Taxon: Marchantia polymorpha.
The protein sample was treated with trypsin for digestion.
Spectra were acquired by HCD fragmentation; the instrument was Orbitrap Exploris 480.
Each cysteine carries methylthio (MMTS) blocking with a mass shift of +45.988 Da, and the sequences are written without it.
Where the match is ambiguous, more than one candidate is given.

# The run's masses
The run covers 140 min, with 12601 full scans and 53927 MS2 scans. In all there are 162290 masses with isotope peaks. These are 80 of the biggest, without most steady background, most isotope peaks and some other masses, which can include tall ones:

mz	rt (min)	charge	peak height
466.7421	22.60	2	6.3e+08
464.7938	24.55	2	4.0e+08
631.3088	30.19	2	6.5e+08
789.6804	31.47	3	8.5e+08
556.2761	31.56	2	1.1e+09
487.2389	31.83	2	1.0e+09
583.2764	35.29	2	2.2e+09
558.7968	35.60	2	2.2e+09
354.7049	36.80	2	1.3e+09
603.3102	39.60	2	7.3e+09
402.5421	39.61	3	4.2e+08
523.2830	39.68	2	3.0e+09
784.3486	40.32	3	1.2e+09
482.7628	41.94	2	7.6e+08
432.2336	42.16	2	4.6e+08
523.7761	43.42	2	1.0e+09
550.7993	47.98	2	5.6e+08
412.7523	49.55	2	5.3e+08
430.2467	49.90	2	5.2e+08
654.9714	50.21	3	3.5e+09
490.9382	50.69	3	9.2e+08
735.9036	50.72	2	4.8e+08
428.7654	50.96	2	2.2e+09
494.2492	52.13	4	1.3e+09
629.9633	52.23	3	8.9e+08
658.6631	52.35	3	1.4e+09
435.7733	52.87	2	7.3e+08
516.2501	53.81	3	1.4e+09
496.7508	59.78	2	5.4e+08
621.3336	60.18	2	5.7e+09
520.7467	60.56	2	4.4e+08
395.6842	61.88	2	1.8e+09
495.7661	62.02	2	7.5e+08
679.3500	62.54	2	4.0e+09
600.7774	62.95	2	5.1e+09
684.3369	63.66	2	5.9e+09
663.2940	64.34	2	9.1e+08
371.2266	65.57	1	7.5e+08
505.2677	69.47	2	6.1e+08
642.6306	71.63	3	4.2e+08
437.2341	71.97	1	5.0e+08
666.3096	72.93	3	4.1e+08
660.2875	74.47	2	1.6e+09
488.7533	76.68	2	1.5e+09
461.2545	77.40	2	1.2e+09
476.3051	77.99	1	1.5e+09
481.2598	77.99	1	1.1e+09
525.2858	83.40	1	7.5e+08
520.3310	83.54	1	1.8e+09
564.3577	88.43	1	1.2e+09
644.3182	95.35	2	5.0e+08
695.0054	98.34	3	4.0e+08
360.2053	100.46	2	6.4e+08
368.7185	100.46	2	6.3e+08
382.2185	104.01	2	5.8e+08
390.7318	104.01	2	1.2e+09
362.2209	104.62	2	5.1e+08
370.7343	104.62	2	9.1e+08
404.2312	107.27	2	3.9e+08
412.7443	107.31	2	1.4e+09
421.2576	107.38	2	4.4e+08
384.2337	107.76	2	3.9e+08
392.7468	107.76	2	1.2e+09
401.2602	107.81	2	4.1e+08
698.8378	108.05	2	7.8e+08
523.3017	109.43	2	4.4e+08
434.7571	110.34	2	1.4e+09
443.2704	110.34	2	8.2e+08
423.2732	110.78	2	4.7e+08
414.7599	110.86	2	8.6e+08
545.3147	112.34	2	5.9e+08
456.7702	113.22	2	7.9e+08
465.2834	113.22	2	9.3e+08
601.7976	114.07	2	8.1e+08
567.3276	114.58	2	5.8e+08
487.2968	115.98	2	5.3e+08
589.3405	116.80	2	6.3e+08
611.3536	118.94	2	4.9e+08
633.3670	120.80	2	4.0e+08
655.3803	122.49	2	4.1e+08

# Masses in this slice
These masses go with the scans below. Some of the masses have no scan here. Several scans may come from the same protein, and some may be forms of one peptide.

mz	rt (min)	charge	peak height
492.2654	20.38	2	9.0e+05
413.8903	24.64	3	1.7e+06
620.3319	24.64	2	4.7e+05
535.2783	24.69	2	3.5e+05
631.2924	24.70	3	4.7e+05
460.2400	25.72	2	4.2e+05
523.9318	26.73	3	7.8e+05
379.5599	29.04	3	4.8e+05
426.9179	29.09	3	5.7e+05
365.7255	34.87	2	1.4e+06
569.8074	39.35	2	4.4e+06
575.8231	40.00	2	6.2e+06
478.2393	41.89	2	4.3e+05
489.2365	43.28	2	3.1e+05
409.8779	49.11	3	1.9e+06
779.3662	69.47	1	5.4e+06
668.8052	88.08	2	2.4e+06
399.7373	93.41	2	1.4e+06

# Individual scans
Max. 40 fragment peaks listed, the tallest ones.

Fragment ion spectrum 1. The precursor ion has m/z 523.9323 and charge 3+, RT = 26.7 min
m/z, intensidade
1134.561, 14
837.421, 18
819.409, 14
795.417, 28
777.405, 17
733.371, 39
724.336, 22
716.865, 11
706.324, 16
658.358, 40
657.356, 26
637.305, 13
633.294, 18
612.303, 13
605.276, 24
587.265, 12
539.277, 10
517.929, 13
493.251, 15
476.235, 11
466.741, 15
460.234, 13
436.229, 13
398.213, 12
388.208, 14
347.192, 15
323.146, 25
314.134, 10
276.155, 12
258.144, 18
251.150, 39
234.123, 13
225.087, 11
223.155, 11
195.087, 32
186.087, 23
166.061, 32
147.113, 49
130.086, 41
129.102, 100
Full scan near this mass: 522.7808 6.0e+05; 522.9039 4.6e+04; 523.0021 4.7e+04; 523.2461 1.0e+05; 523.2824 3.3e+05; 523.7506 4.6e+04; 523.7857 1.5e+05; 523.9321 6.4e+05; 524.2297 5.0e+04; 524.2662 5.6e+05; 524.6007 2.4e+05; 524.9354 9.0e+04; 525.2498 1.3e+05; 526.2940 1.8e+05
Peptide matches: {"HGQLGSGSLKEEAEK": 0.99}
Protein: RCC1-like domain-containing protein (Mp_7g00330, A0AAF6BUP5)
Peak annotations: 129.102 -> y(1)-H2O, 130.086 -> y(1)-NH3, 147.113 -> y(1), 186.087 -> internal GQ, 195.087 -> b(2), 258.144 -> y(2)-H2O, 276.155 -> y(2), 323.146 -> b(3), 347.192 -> y(3), 436.229 -> b(4), 476.235 -> y(4), 493.251 -> b(5), 517.929 -> p-H2O+++, 539.277 -> y(10)++, 587.265 -> y(5)-H2O, 605.276 -> y(5), 612.303 -> b(12)++, 637.305 -> b(7), 706.324 -> b(8)-H2O, 716.865 -> y(14)++, 724.336 -> b(8), 733.371 -> y(6), 819.409 -> b(9)-H2O, 837.421 -> b(9), 1134.561 -> y(11)

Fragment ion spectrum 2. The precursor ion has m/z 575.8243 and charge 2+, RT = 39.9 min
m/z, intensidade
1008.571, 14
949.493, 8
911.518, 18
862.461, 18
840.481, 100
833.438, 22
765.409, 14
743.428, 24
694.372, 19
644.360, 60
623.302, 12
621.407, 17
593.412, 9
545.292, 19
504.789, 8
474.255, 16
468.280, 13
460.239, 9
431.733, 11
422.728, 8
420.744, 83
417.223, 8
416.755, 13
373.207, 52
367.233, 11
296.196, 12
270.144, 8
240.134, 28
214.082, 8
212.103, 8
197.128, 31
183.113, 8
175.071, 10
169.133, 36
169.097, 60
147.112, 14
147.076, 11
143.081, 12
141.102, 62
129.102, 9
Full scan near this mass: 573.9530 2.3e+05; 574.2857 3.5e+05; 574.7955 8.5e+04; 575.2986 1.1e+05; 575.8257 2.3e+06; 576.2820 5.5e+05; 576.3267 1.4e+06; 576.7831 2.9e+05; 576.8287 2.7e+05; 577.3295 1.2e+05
Peptide matches: {"AAPAPVVATPEK": 0.99}
Protein: RCC1-like domain-containing protein (Mp_7g00330, A0AAF6BUP5)
Peak annotations: 129.102 -> y(1)-H2O, 141.102 -> internal AP-CO, 143.081 -> b(2), 147.112 -> y(1), 169.097 -> internal AP, 169.133 -> internal PV-CO, 197.128 -> internal PV, 240.134 -> b(3), 270.144 -> internal ATP, 296.196 -> internal PVV, 367.233 -> internal APVV, 373.207 -> y(3), 420.744 -> y(8)++, 468.280 -> internal PVVAT, 474.255 -> y(4), 504.789 -> y(10)++, 545.292 -> y(5), 644.360 -> y(6), 743.428 -> y(7), 840.481 -> y(8), 911.518 -> y(9), 1008.571 -> y(10)

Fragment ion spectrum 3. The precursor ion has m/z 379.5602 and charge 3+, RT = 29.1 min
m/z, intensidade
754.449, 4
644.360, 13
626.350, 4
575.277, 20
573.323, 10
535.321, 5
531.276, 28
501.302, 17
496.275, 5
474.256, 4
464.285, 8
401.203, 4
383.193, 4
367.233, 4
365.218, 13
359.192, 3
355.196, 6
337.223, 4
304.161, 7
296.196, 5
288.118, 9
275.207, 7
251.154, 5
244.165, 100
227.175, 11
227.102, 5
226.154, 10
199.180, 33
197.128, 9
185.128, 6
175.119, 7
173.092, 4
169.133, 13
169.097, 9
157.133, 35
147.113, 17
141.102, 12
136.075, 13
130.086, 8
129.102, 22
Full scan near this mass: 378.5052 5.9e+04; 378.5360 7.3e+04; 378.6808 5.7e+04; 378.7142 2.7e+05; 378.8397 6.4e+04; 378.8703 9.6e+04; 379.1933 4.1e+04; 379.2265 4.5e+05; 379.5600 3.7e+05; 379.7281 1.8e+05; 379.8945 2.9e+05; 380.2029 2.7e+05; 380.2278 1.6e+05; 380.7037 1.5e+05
Peptide matches: {"PAPVVATPEKK": 0.99}
Protein: RCC1-like domain-containing protein (Mp_7g00330, A0AAF6BUP5)
Peak annotations: 129.102 -> y(1)-H2O, 130.086 -> y(1)-NH3, 141.102 -> a(2), 147.113 -> y(1), 169.097 -> b(2), 251.154 -> y(4)++, 275.207 -> y(2), 296.196 -> internal PVV, 337.223 -> a(4), 355.196 -> internal PEK, 365.218 -> b(4), 367.233 -> internal APVV, 464.285 -> b(5), 501.302 -> y(4), 535.321 -> b(6), 754.449 -> y(7)-H2O

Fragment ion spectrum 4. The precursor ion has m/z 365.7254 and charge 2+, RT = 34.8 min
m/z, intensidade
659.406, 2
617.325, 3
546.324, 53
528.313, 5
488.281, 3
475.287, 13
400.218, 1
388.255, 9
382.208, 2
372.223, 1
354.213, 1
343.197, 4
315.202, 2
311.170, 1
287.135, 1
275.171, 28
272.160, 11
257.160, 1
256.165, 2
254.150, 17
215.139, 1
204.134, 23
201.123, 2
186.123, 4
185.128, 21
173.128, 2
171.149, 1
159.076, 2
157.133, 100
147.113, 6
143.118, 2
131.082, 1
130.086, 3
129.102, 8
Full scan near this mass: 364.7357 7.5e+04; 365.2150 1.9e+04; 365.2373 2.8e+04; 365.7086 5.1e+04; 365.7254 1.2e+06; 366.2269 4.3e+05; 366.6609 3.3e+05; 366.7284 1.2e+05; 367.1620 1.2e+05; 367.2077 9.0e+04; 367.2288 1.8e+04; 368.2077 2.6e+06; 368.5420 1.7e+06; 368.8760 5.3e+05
Peptide matches: {"AIASLAGK": 0.99}
Protein: RCC1-like domain-containing protein (Mp_7g00330, A0AAF6BUP5)
Peak annotations: 129.102 -> y(1)-H2O, 130.086 -> y(1)-NH3, 131.082 -> internal AS-CO, 147.113 -> y(1), 157.133 -> a(2), 159.076 -> internal AS, 173.128 -> internal SL-CO, 185.128 -> b(2), 186.123 -> y(2)-H2O, 201.123 -> internal SL, 204.134 -> y(2), 254.150 -> internal IAS-H2O, 256.165 -> b(3), 257.160 -> y(3)-H2O, 272.160 -> internal IAS, 275.171 -> y(3), 315.202 -> a(4), 343.197 -> b(4), 388.255 -> y(4), 475.287 -> y(5), 528.313 -> y(6)-H2O, 546.324 -> y(6), 659.406 -> y(7)

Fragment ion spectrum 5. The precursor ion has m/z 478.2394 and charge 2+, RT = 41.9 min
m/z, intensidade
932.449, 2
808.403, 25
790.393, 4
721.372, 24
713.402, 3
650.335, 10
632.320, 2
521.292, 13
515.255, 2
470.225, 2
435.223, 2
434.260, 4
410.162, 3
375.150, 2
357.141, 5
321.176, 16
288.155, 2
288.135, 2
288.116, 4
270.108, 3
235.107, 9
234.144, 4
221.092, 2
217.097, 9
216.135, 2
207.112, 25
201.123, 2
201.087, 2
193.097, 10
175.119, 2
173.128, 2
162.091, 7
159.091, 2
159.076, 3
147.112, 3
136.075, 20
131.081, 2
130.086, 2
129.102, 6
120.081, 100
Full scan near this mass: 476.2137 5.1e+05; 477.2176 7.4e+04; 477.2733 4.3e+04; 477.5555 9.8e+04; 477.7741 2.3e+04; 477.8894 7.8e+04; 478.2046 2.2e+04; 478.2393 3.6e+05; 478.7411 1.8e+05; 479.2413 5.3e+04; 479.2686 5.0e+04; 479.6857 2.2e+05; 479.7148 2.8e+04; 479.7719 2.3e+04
Peptide matches: {"FSAESISSK": 0.99}
Protein: non-specific serine/threonine protein kinase (AXG93_464s1110, A0A176WQH4)
Peak annotations: 120.081 -> immonium F, 129.102 -> y(1)-H2O, 130.086 -> y(1)-NH3, 131.081 -> internal SA-CO, 147.112 -> y(1), 159.076 -> internal SA, 173.128 -> internal SI-CO, 201.087 -> internal AE, 201.123 -> internal SI, 207.112 -> a(2), 216.135 -> y(2)-H2O, 217.097 -> b(2)-H2O, 234.144 -> y(2), 235.107 -> b(2), 270.108 -> internal SAE-H2O, 288.116 -> internal SAE, 288.135 -> b(3)-H2O, 288.155 -> internal SIS, 321.176 -> y(3), 375.150 -> internal SAES, 434.260 -> y(4), 521.292 -> y(5), 632.320 -> y(6)-H2O, 650.335 -> y(6), 721.372 -> y(7), 790.393 -> y(8)-H2O, 808.403 -> y(8)

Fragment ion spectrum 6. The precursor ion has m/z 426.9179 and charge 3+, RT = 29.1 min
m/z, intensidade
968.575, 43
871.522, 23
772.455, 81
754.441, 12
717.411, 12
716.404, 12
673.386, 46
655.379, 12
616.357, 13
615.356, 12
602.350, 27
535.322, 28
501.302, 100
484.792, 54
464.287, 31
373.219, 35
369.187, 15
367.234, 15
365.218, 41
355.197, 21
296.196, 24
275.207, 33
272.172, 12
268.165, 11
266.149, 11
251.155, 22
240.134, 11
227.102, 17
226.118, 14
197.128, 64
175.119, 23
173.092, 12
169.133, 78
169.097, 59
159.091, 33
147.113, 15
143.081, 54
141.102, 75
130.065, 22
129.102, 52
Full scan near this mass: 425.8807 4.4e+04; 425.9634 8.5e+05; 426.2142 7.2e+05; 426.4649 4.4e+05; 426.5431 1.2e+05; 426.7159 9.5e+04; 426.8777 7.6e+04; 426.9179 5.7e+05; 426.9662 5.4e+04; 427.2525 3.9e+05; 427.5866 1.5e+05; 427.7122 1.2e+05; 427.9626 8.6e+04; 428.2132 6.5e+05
Against scan 2, the neutral mass is about 128.10 Da heavier. Recurring here: that scan's b(2), b(3) and y(1). Moved by the same mass: that scan's y(3) to 501.302 (y(4) here), y(4) to 602.350 (y(5) here), y(5) to 673.386 (y(6) here), y(6) to 772.455 (y(7) here), y(7) to 871.522 (y(8) here).
Peptide matches: {"AAPAPVVATPEKK": 0.99}
Protein: RCC1-like domain-containing protein (Mp_7g00330, A0AAF6BUP5)
Peak annotations: 129.102 -> y(1)-H2O, 141.102 -> internal AP-CO, 143.081 -> b(2), 147.113 -> y(1), 169.097 -> internal AP, 169.133 -> internal PV-CO, 173.092 -> internal AT, 197.128 -> internal PV, 227.102 -> internal PE, 240.134 -> b(3), 251.155 -> y(4)++, 266.149 -> internal PAP, 268.165 -> internal APV, 275.207 -> y(2), 296.196 -> internal PVV, 355.197 -> internal PEK, 365.218 -> internal PAPV, 367.234 -> internal APVV, 464.287 -> internal PAPVV, 484.792 -> y(9)++, 501.302 -> y(4), 535.322 -> internal PAPVVA, 602.350 -> y(5), 655.379 -> y(6)-H2O, 673.386 -> y(6), 754.441 -> y(7)-H2O, 772.455 -> y(7), 871.522 -> y(8), 968.575 -> y(9)

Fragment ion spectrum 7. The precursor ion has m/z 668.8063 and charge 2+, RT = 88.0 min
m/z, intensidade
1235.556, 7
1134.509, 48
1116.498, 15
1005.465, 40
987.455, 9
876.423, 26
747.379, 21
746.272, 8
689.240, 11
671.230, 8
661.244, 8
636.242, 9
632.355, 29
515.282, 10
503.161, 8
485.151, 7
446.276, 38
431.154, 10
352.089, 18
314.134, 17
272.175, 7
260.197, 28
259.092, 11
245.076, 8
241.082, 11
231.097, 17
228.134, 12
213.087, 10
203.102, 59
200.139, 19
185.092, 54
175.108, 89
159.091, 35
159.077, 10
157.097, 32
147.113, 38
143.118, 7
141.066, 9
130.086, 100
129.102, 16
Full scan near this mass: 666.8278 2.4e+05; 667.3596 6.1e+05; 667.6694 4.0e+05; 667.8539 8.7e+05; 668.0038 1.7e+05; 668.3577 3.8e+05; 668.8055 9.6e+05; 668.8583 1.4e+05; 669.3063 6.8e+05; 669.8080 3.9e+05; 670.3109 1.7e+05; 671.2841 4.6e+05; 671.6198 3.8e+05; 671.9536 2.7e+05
Peptide matches: {"TTEEEDWWLK": 0.99}
Protein: RCC1-like domain-containing protein (Mp_7g00330, A0AAF6BUP5)
Peak annotations: 129.102 -> y(1)-H2O, 130.086 -> y(1)-NH3, 147.113 -> y(1), 159.091 -> immonium W, 175.108 -> a(2), 185.092 -> b(2)-H2O, 203.102 -> b(2), 213.087 -> internal TE-H2O, 231.097 -> internal TE, 241.082 -> internal EE-H2O, 245.076 -> internal ED, 259.092 -> internal EE, 260.197 -> y(2), 314.134 -> b(3)-H2O, 431.154 -> internal EDW, 446.276 -> y(3), 503.161 -> internal EEED, 632.355 -> y(4), 747.379 -> y(5), 876.423 -> y(6), 987.455 -> y(7)-H2O, 1005.465 -> y(7), 1116.498 -> y(8)-H2O, 1134.509 -> y(8), 1235.556 -> y(9)

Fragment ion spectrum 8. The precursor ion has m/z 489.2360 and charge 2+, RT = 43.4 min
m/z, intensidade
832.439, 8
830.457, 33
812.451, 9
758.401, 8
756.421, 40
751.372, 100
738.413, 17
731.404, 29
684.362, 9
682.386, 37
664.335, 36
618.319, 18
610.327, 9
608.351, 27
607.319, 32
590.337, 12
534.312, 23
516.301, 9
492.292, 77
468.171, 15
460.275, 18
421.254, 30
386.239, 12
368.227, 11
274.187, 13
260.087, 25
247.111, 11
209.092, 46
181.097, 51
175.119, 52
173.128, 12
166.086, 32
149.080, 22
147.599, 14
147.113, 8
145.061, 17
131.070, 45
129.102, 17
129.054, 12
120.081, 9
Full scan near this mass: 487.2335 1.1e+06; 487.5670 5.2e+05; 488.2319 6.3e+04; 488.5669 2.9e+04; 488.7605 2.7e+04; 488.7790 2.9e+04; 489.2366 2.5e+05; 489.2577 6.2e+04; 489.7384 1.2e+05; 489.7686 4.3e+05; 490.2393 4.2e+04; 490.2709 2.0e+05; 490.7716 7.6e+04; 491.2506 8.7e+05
Peptide matches: {"EPSGDAFVR": 0.99}
Protein: non-specific serine/threonine protein kinase (AXG93_464s1110, A0A176WQH4)
Peak annotations: 120.081 -> immonium F, 145.061 -> internal SG, 175.119 -> y(1), 209.092 -> b(2)-H2O, 260.087 -> internal SGD, 274.187 -> y(2), 421.254 -> y(3), 468.171 -> b(5)-H2O, 492.292 -> y(4), 607.319 -> y(5), 664.335 -> y(6), 751.372 -> y(7)

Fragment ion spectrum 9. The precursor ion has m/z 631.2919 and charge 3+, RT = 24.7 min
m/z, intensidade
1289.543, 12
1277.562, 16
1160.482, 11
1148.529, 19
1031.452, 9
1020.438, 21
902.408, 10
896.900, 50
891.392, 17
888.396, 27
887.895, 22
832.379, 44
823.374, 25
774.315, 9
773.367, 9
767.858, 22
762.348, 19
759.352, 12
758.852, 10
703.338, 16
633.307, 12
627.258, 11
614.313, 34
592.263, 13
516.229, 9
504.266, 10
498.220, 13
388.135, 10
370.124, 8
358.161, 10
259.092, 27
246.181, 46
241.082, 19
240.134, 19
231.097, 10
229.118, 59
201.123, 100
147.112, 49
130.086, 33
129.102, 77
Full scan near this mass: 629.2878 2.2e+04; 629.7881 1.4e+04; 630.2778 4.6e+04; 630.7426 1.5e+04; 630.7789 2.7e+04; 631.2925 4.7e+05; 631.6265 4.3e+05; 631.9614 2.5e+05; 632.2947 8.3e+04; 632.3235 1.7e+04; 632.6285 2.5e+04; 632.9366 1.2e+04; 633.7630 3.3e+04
Peptide matches: {"VEEEKEKEEEEEEVK": 0.99}
Protein: RCC1-like domain-containing protein (Mp_7g00330, A0AAF6BUP5)
Peak annotations: 129.102 -> y(1)-H2O, 130.086 -> y(1)-NH3, 147.112 -> y(1), 201.123 -> a(2), 229.118 -> b(2), 231.097 -> internal EE-CO, 241.082 -> internal EE-H2O, 246.181 -> y(2), 259.092 -> internal EE, 358.161 -> b(3), 370.124 -> internal EEE-H2O, 388.135 -> internal EEE, 504.266 -> y(4), 516.229 -> internal EEEK, 633.307 -> y(5), 703.338 -> y(11)++, 758.852 -> y(12)-H2O++, 759.352 -> y(12)-NH3++, 762.348 -> y(6), 767.858 -> y(12)++, 823.374 -> y(13)-H2O++, 832.379 -> y(13)++, 887.895 -> y(14)-H2O++, 888.396 -> y(14)-H2O++ 13C, 891.392 -> y(7), 896.900 -> y(14)++, 1020.438 -> y(8), 1148.529 -> y(9), 1277.562 -> y(10)

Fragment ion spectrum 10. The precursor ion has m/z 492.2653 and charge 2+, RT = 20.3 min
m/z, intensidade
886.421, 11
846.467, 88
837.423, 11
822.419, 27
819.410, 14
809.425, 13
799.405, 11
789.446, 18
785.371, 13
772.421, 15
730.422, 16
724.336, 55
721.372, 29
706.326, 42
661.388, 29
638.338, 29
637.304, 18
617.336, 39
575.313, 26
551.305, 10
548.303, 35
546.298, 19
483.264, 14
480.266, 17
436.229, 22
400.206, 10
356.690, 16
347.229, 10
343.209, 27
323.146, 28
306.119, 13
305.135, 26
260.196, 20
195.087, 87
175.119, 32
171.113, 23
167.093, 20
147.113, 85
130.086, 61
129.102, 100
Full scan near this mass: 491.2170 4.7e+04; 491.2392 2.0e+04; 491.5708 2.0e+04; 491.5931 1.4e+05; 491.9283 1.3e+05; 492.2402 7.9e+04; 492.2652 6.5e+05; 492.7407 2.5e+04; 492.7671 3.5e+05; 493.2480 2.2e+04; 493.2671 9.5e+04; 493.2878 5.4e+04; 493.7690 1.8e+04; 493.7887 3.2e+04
Against scan 1, the neutral mass is about 586.26 Da lighter. Shared peaks include that scan's b(2), b(3), b(4), b(7), b(8), b(9) and y(1). Shifted by that mass: that scan's y(11) to 548.303 (y(6) here).
Peptide matches: {"HGQLGSGSLK": 0.99}
Protein: RCC1-like domain-containing protein (Mp_7g00330, A0AAF6BUP5)
Peak annotations: 129.102 -> y(1)-H2O, 130.086 -> y(1)-NH3, 147.113 -> y(1), 167.093 -> a(2), 171.113 -> internal LG, 195.087 -> b(2), 260.196 -> y(2), 305.135 -> b(3)-H2O, 306.119 -> b(3)-NH3, 323.146 -> b(3), 347.229 -> y(3), 436.229 -> b(4), 483.264 -> p-H2O++, 548.303 -> y(6), 637.304 -> b(7), 661.388 -> y(7), 706.326 -> b(8)-H2O, 724.336 -> b(8), 772.421 -> y(8)-NH3, 789.446 -> y(8), 809.425 -> a(9), 819.410 -> b(9)-H2O, 837.423 -> b(9), 846.467 -> y(9)

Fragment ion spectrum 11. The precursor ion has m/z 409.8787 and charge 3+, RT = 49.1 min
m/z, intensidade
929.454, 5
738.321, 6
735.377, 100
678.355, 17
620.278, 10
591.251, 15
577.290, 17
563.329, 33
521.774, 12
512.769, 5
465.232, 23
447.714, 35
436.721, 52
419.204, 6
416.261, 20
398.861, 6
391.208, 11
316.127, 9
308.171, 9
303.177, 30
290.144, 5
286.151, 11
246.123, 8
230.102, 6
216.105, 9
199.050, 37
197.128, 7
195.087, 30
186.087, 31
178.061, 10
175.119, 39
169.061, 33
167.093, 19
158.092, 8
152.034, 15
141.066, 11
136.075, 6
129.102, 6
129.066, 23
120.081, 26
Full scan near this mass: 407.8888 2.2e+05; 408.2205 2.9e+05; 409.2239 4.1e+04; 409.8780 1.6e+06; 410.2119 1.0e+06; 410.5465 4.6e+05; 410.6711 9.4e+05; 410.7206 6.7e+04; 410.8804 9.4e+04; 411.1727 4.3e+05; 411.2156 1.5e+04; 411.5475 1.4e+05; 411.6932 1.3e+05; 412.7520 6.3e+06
Peptide matches: {"GQLGHGDFLQR": 0.99}
Protein: RCC1-like domain-containing protein (Mp_7g00330, A0AAF6BUP5)
Peak annotations: 120.081 -> immonium F, 158.092 -> a(2), 167.093 -> internal GH-CO, 169.061 -> b(2)-NH3, 175.119 -> y(1), 186.087 -> b(2), 195.087 -> internal GH, 286.151 -> y(2)-NH3, 303.177 -> y(2), 308.171 -> internal LGH, 416.261 -> y(3), 436.721 -> y(7)++, 465.232 -> y(8)++, 512.769 -> y(9)-H2O++, 521.774 -> y(9)++, 563.329 -> y(4), 577.290 -> y(10)-NH3++, 678.355 -> y(5), 735.377 -> y(6), 929.454 -> y(8)

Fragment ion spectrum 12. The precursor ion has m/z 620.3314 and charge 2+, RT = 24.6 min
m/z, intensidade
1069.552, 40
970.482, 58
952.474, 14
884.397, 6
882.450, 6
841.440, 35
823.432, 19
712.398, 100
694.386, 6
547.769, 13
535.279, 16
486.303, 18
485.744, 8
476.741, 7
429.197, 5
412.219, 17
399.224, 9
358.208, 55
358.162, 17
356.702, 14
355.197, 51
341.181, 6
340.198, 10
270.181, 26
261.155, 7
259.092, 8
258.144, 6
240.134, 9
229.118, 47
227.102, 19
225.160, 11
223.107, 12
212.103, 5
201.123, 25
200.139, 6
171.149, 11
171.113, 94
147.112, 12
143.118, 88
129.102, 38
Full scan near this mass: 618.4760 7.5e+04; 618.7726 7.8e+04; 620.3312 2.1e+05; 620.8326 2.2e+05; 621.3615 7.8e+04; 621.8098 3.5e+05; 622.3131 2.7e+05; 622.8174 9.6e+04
Peptide matches: {"AVVEEPEKPNK": 0.99}
Protein: RCC1-like domain-containing protein (Mp_7g00330, A0AAF6BUP5)
Peak annotations: 129.102 -> y(1)-H2O, 143.118 -> a(2), 147.112 -> y(1), 171.113 -> b(2), 201.123 -> internal VE-CO, 212.103 -> internal PN, 227.102 -> internal EP, 229.118 -> internal VE, 240.134 -> internal EK-H2O, 258.144 -> internal EK, 259.092 -> internal EE, 261.155 -> y(2), 270.181 -> b(3), 340.198 -> y(3)-H2O, 341.181 -> y(3)-NH3, 355.197 -> internal PEK, 356.702 -> y(6)++, 358.162 -> internal VEE, 358.208 -> y(3), 399.224 -> b(4), 412.219 -> y(7)-H2O++, 476.741 -> y(8)-H2O++, 485.744 -> y(8)++, 486.303 -> y(4), 535.279 -> y(9)++, 694.386 -> y(6)-H2O, 712.398 -> y(6), 823.432 -> y(7)-H2O, 841.440 -> y(7), 882.450 -> b(8), 952.474 -> y(8)-H2O, 970.482 -> y(8), 1069.552 -> y(9)

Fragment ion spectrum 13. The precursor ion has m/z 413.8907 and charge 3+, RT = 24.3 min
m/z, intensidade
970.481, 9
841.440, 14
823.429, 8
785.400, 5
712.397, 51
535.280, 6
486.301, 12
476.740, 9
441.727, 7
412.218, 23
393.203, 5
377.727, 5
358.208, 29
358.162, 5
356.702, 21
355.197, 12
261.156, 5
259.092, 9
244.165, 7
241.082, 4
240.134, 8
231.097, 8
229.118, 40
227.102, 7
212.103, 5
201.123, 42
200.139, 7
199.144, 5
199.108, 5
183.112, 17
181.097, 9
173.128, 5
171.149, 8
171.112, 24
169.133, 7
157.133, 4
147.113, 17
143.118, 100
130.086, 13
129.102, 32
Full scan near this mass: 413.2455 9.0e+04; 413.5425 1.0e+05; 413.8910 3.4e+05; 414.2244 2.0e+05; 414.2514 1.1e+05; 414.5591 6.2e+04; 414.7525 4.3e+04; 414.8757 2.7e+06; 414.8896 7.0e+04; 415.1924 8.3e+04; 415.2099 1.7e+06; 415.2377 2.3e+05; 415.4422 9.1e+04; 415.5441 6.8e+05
The same neutral mass as scan 12, in a different charge state and at about the same time. The peaks in common include scan 12's y(2), y(3), y(4), y(6), y(6)++, y(7), y(8) and y(9)++.
Peptide matches: {"AVVEEPEKPNK": 0.99}
Protein: RCC1-like domain-containing protein (Mp_7g00330, A0AAF6BUP5)
Peak annotations: 129.102 -> y(1)-H2O, 130.086 -> y(1)-NH3, 143.118 -> a(2), 147.113 -> y(1), 171.112 -> b(2), 171.149 -> internal VV-CO, 199.108 -> internal EP-CO, 199.144 -> internal VV, 201.123 -> internal VE-CO, 212.103 -> internal PN, 227.102 -> internal EP, 229.118 -> internal VE, 231.097 -> internal EE-CO, 241.082 -> internal EE-H2O, 259.092 -> internal EE, 261.156 -> y(2), 355.197 -> internal PEK, 356.702 -> y(6)++, 358.162 -> internal VEE, 358.208 -> y(3), 412.218 -> y(7)-H2O++, 441.727 -> b(8)++, 476.740 -> y(8)-H2O++, 486.301 -> y(4), 535.280 -> y(9)++, 712.397 -> y(6), 823.429 -> y(7)-H2O, 841.440 -> y(7), 970.481 -> y(8)

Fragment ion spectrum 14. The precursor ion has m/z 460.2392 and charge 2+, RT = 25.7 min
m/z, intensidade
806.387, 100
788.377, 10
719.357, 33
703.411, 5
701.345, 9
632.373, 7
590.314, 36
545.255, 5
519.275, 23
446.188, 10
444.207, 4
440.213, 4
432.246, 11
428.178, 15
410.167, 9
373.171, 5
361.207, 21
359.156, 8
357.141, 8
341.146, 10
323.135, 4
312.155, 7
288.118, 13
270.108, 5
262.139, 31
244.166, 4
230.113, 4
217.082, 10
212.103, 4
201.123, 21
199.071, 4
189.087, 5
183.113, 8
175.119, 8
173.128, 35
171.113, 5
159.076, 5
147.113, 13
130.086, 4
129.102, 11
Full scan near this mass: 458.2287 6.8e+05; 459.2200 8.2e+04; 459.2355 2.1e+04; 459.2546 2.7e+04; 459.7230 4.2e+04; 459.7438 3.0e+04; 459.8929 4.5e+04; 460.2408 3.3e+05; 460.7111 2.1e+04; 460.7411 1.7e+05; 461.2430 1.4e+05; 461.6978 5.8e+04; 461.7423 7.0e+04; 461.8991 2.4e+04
Peptide matches: {"ISEASAVDK": 0.99}
Protein: Uncharacterized protein (AXG93_2584s1480, A0A176VGN8)
Peak annotations: 129.102 -> y(1)-H2O, 130.086 -> y(1)-NH3, 147.113 -> y(1), 159.076 -> internal AS, 171.113 -> internal AV, 173.128 -> a(2), 183.113 -> b(2)-H2O, 189.087 -> internal SE-CO, 199.071 -> internal SE-H2O, 201.123 -> b(2), 212.103 -> internal ASA-H2O, 217.082 -> internal SE, 230.113 -> internal ASA, 262.139 -> y(2), 270.108 -> internal SEA-H2O, 288.118 -> internal SEA, 312.155 -> b(3)-H2O, 359.156 -> internal EASA, 361.207 -> y(3), 373.171 -> internal SAVD, 432.246 -> y(4), 519.275 -> y(5), 590.314 -> y(6), 701.345 -> y(7)-H2O, 719.357 -> y(7), 788.377 -> y(8)-H2O, 806.387 -> y(8)

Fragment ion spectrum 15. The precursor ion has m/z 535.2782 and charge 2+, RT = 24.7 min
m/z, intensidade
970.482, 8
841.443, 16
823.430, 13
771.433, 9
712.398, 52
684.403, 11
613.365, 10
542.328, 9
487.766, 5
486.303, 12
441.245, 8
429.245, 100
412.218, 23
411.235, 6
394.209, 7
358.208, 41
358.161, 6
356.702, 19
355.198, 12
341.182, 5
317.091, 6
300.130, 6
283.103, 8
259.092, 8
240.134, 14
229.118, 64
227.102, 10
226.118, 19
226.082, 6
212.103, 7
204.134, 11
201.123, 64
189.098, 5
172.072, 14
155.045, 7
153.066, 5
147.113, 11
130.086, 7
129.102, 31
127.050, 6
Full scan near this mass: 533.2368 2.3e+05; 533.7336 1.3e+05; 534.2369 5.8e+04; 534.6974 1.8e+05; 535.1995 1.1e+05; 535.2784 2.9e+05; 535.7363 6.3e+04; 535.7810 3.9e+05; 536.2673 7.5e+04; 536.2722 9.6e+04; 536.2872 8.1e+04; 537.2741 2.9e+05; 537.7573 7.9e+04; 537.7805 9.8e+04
Compared with scan 12, this peptide measures about 170.11 Da lighter. Recurring here: that scan's y(1), y(3), y(4), y(6), y(6)++, y(7) and y(8). Shifted by that mass: that scan's b(4) to 229.118 (b(2) here).
Peptide matches: {"VEEPEKPNK": 0.99}
Protein: RCC1-like domain-containing protein (Mp_7g00330, A0AAF6BUP5)
Peak annotations: 129.102 -> y(1)-H2O, 130.086 -> y(1)-NH3, 147.113 -> y(1), 201.123 -> a(2), 212.103 -> internal PN, 227.102 -> internal EP, 229.118 -> b(2), 259.092 -> internal EE, 341.182 -> y(3)-NH3, 355.198 -> internal PEK, 356.702 -> y(6)++, 358.161 -> b(3), 358.208 -> y(3), 412.218 -> y(7)-H2O++, 486.303 -> y(4), 712.398 -> y(6), 823.430 -> y(7)-H2O, 841.443 -> y(7), 970.482 -> y(8)

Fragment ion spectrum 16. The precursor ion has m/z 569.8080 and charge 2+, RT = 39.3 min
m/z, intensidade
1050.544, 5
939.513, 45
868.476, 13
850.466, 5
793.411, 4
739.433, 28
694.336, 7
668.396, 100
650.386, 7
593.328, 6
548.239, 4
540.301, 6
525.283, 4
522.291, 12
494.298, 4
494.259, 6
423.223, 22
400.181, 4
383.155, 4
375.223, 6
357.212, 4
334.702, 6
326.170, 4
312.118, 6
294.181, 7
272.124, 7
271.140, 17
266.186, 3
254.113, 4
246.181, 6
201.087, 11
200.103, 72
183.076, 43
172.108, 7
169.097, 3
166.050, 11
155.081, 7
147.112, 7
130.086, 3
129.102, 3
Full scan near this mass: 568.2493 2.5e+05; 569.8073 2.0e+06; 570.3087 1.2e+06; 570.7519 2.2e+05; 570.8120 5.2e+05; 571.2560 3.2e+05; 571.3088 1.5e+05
Peptide matches: {"AQAEAPPVEVK": 0.99}
Protein: RCC1-like domain-containing protein (Mp_7g00330, A0AAF6BUP5)
Peak annotations: 129.102 -> y(1)-H2O, 130.086 -> y(1)-NH3, 147.112 -> y(1), 169.097 -> internal AP, 172.108 -> a(2), 183.076 -> b(2)-NH3, 200.103 -> b(2), 201.087 -> internal AE, 246.181 -> y(2), 254.113 -> b(3)-NH3, 271.140 -> b(3), 272.124 -> internal AEA, 294.181 -> internal PPV, 326.170 -> internal PVE, 334.702 -> y(6)++, 357.212 -> y(3)-H2O, 375.223 -> y(3), 383.155 -> b(4)-NH3, 400.181 -> b(4), 423.223 -> internal PPVE, 522.291 -> internal PPVEV, 525.283 -> y(10)-H2O++, 650.386 -> y(6)-H2O, 668.396 -> y(6), 739.433 -> y(7), 850.466 -> y(8)-H2O, 868.476 -> y(8), 939.513 -> y(9), 1050.544 -> y(10)-NH3

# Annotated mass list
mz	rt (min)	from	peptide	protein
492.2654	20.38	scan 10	HGQLGSGSLK	RCC1-like domain-containing protein (A0AAF6BUP5)
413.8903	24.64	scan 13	AVVEEPEKPNK	RCC1-like domain-containing protein (A0AAF6BUP5)
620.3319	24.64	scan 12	AVVEEPEKPNK	RCC1-like domain-containing protein (A0AAF6BUP5)
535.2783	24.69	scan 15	VEEPEKPNK	RCC1-like domain-containing protein (A0AAF6BUP5)
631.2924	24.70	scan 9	VEEEKEKEEEEEEVK	RCC1-like domain-containing protein (A0AAF6BUP5)
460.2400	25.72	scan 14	ISEASAVDK	Uncharacterized protein (A0A176VGN8)
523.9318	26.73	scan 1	HGQLGSGSLKEEAEK	RCC1-like domain-containing protein (A0AAF6BUP5)
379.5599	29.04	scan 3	PAPVVATPEKK	RCC1-like domain-containing protein (A0AAF6BUP5)
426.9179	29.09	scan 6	AAPAPVVATPEKK	RCC1-like domain-containing protein (A0AAF6BUP5)
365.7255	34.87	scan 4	AIASLAGK	RCC1-like domain-containing protein (A0AAF6BUP5)
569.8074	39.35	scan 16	AQAEAPPVEVK	RCC1-like domain-containing protein (A0AAF6BUP5)
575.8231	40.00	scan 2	AAPAPVVATPEK	RCC1-like domain-containing protein (A0AAF6BUP5)
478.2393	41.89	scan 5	FSAESISSK	non-specific serine/threonine protein kinase (A0A176WQH4)
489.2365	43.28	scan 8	EPSGDAFVR	non-specific serine/threonine protein kinase (A0A176WQH4)
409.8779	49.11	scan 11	GQLGHGDFLQR	RCC1-like domain-containing protein (A0AAF6BUP5)
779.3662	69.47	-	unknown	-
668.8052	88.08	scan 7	TTEEEDWWLK	RCC1-like domain-containing protein (A0AAF6BUP5)
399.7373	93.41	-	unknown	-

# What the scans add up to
- Scans 1, 2, 3, 4, 6, 7, 9, 10, 11, 12, 13, 15 and 16: 12 peptides of RCC1-like domain-containing protein (Mp_7g00330, A0AAF6BUP5). These scans cover residues 30-44, 116-126, 167-181, 250-257, 442-451, 466-476, 494-506 and 598-608 of its 630 residues.
- Scans 5 and 8: 2 peptides of non-specific serine/threonine protein kinase (AXG93_464s1110, A0A176WQH4). These scans cover residues 340-348 and 399-407 of its 830 residues.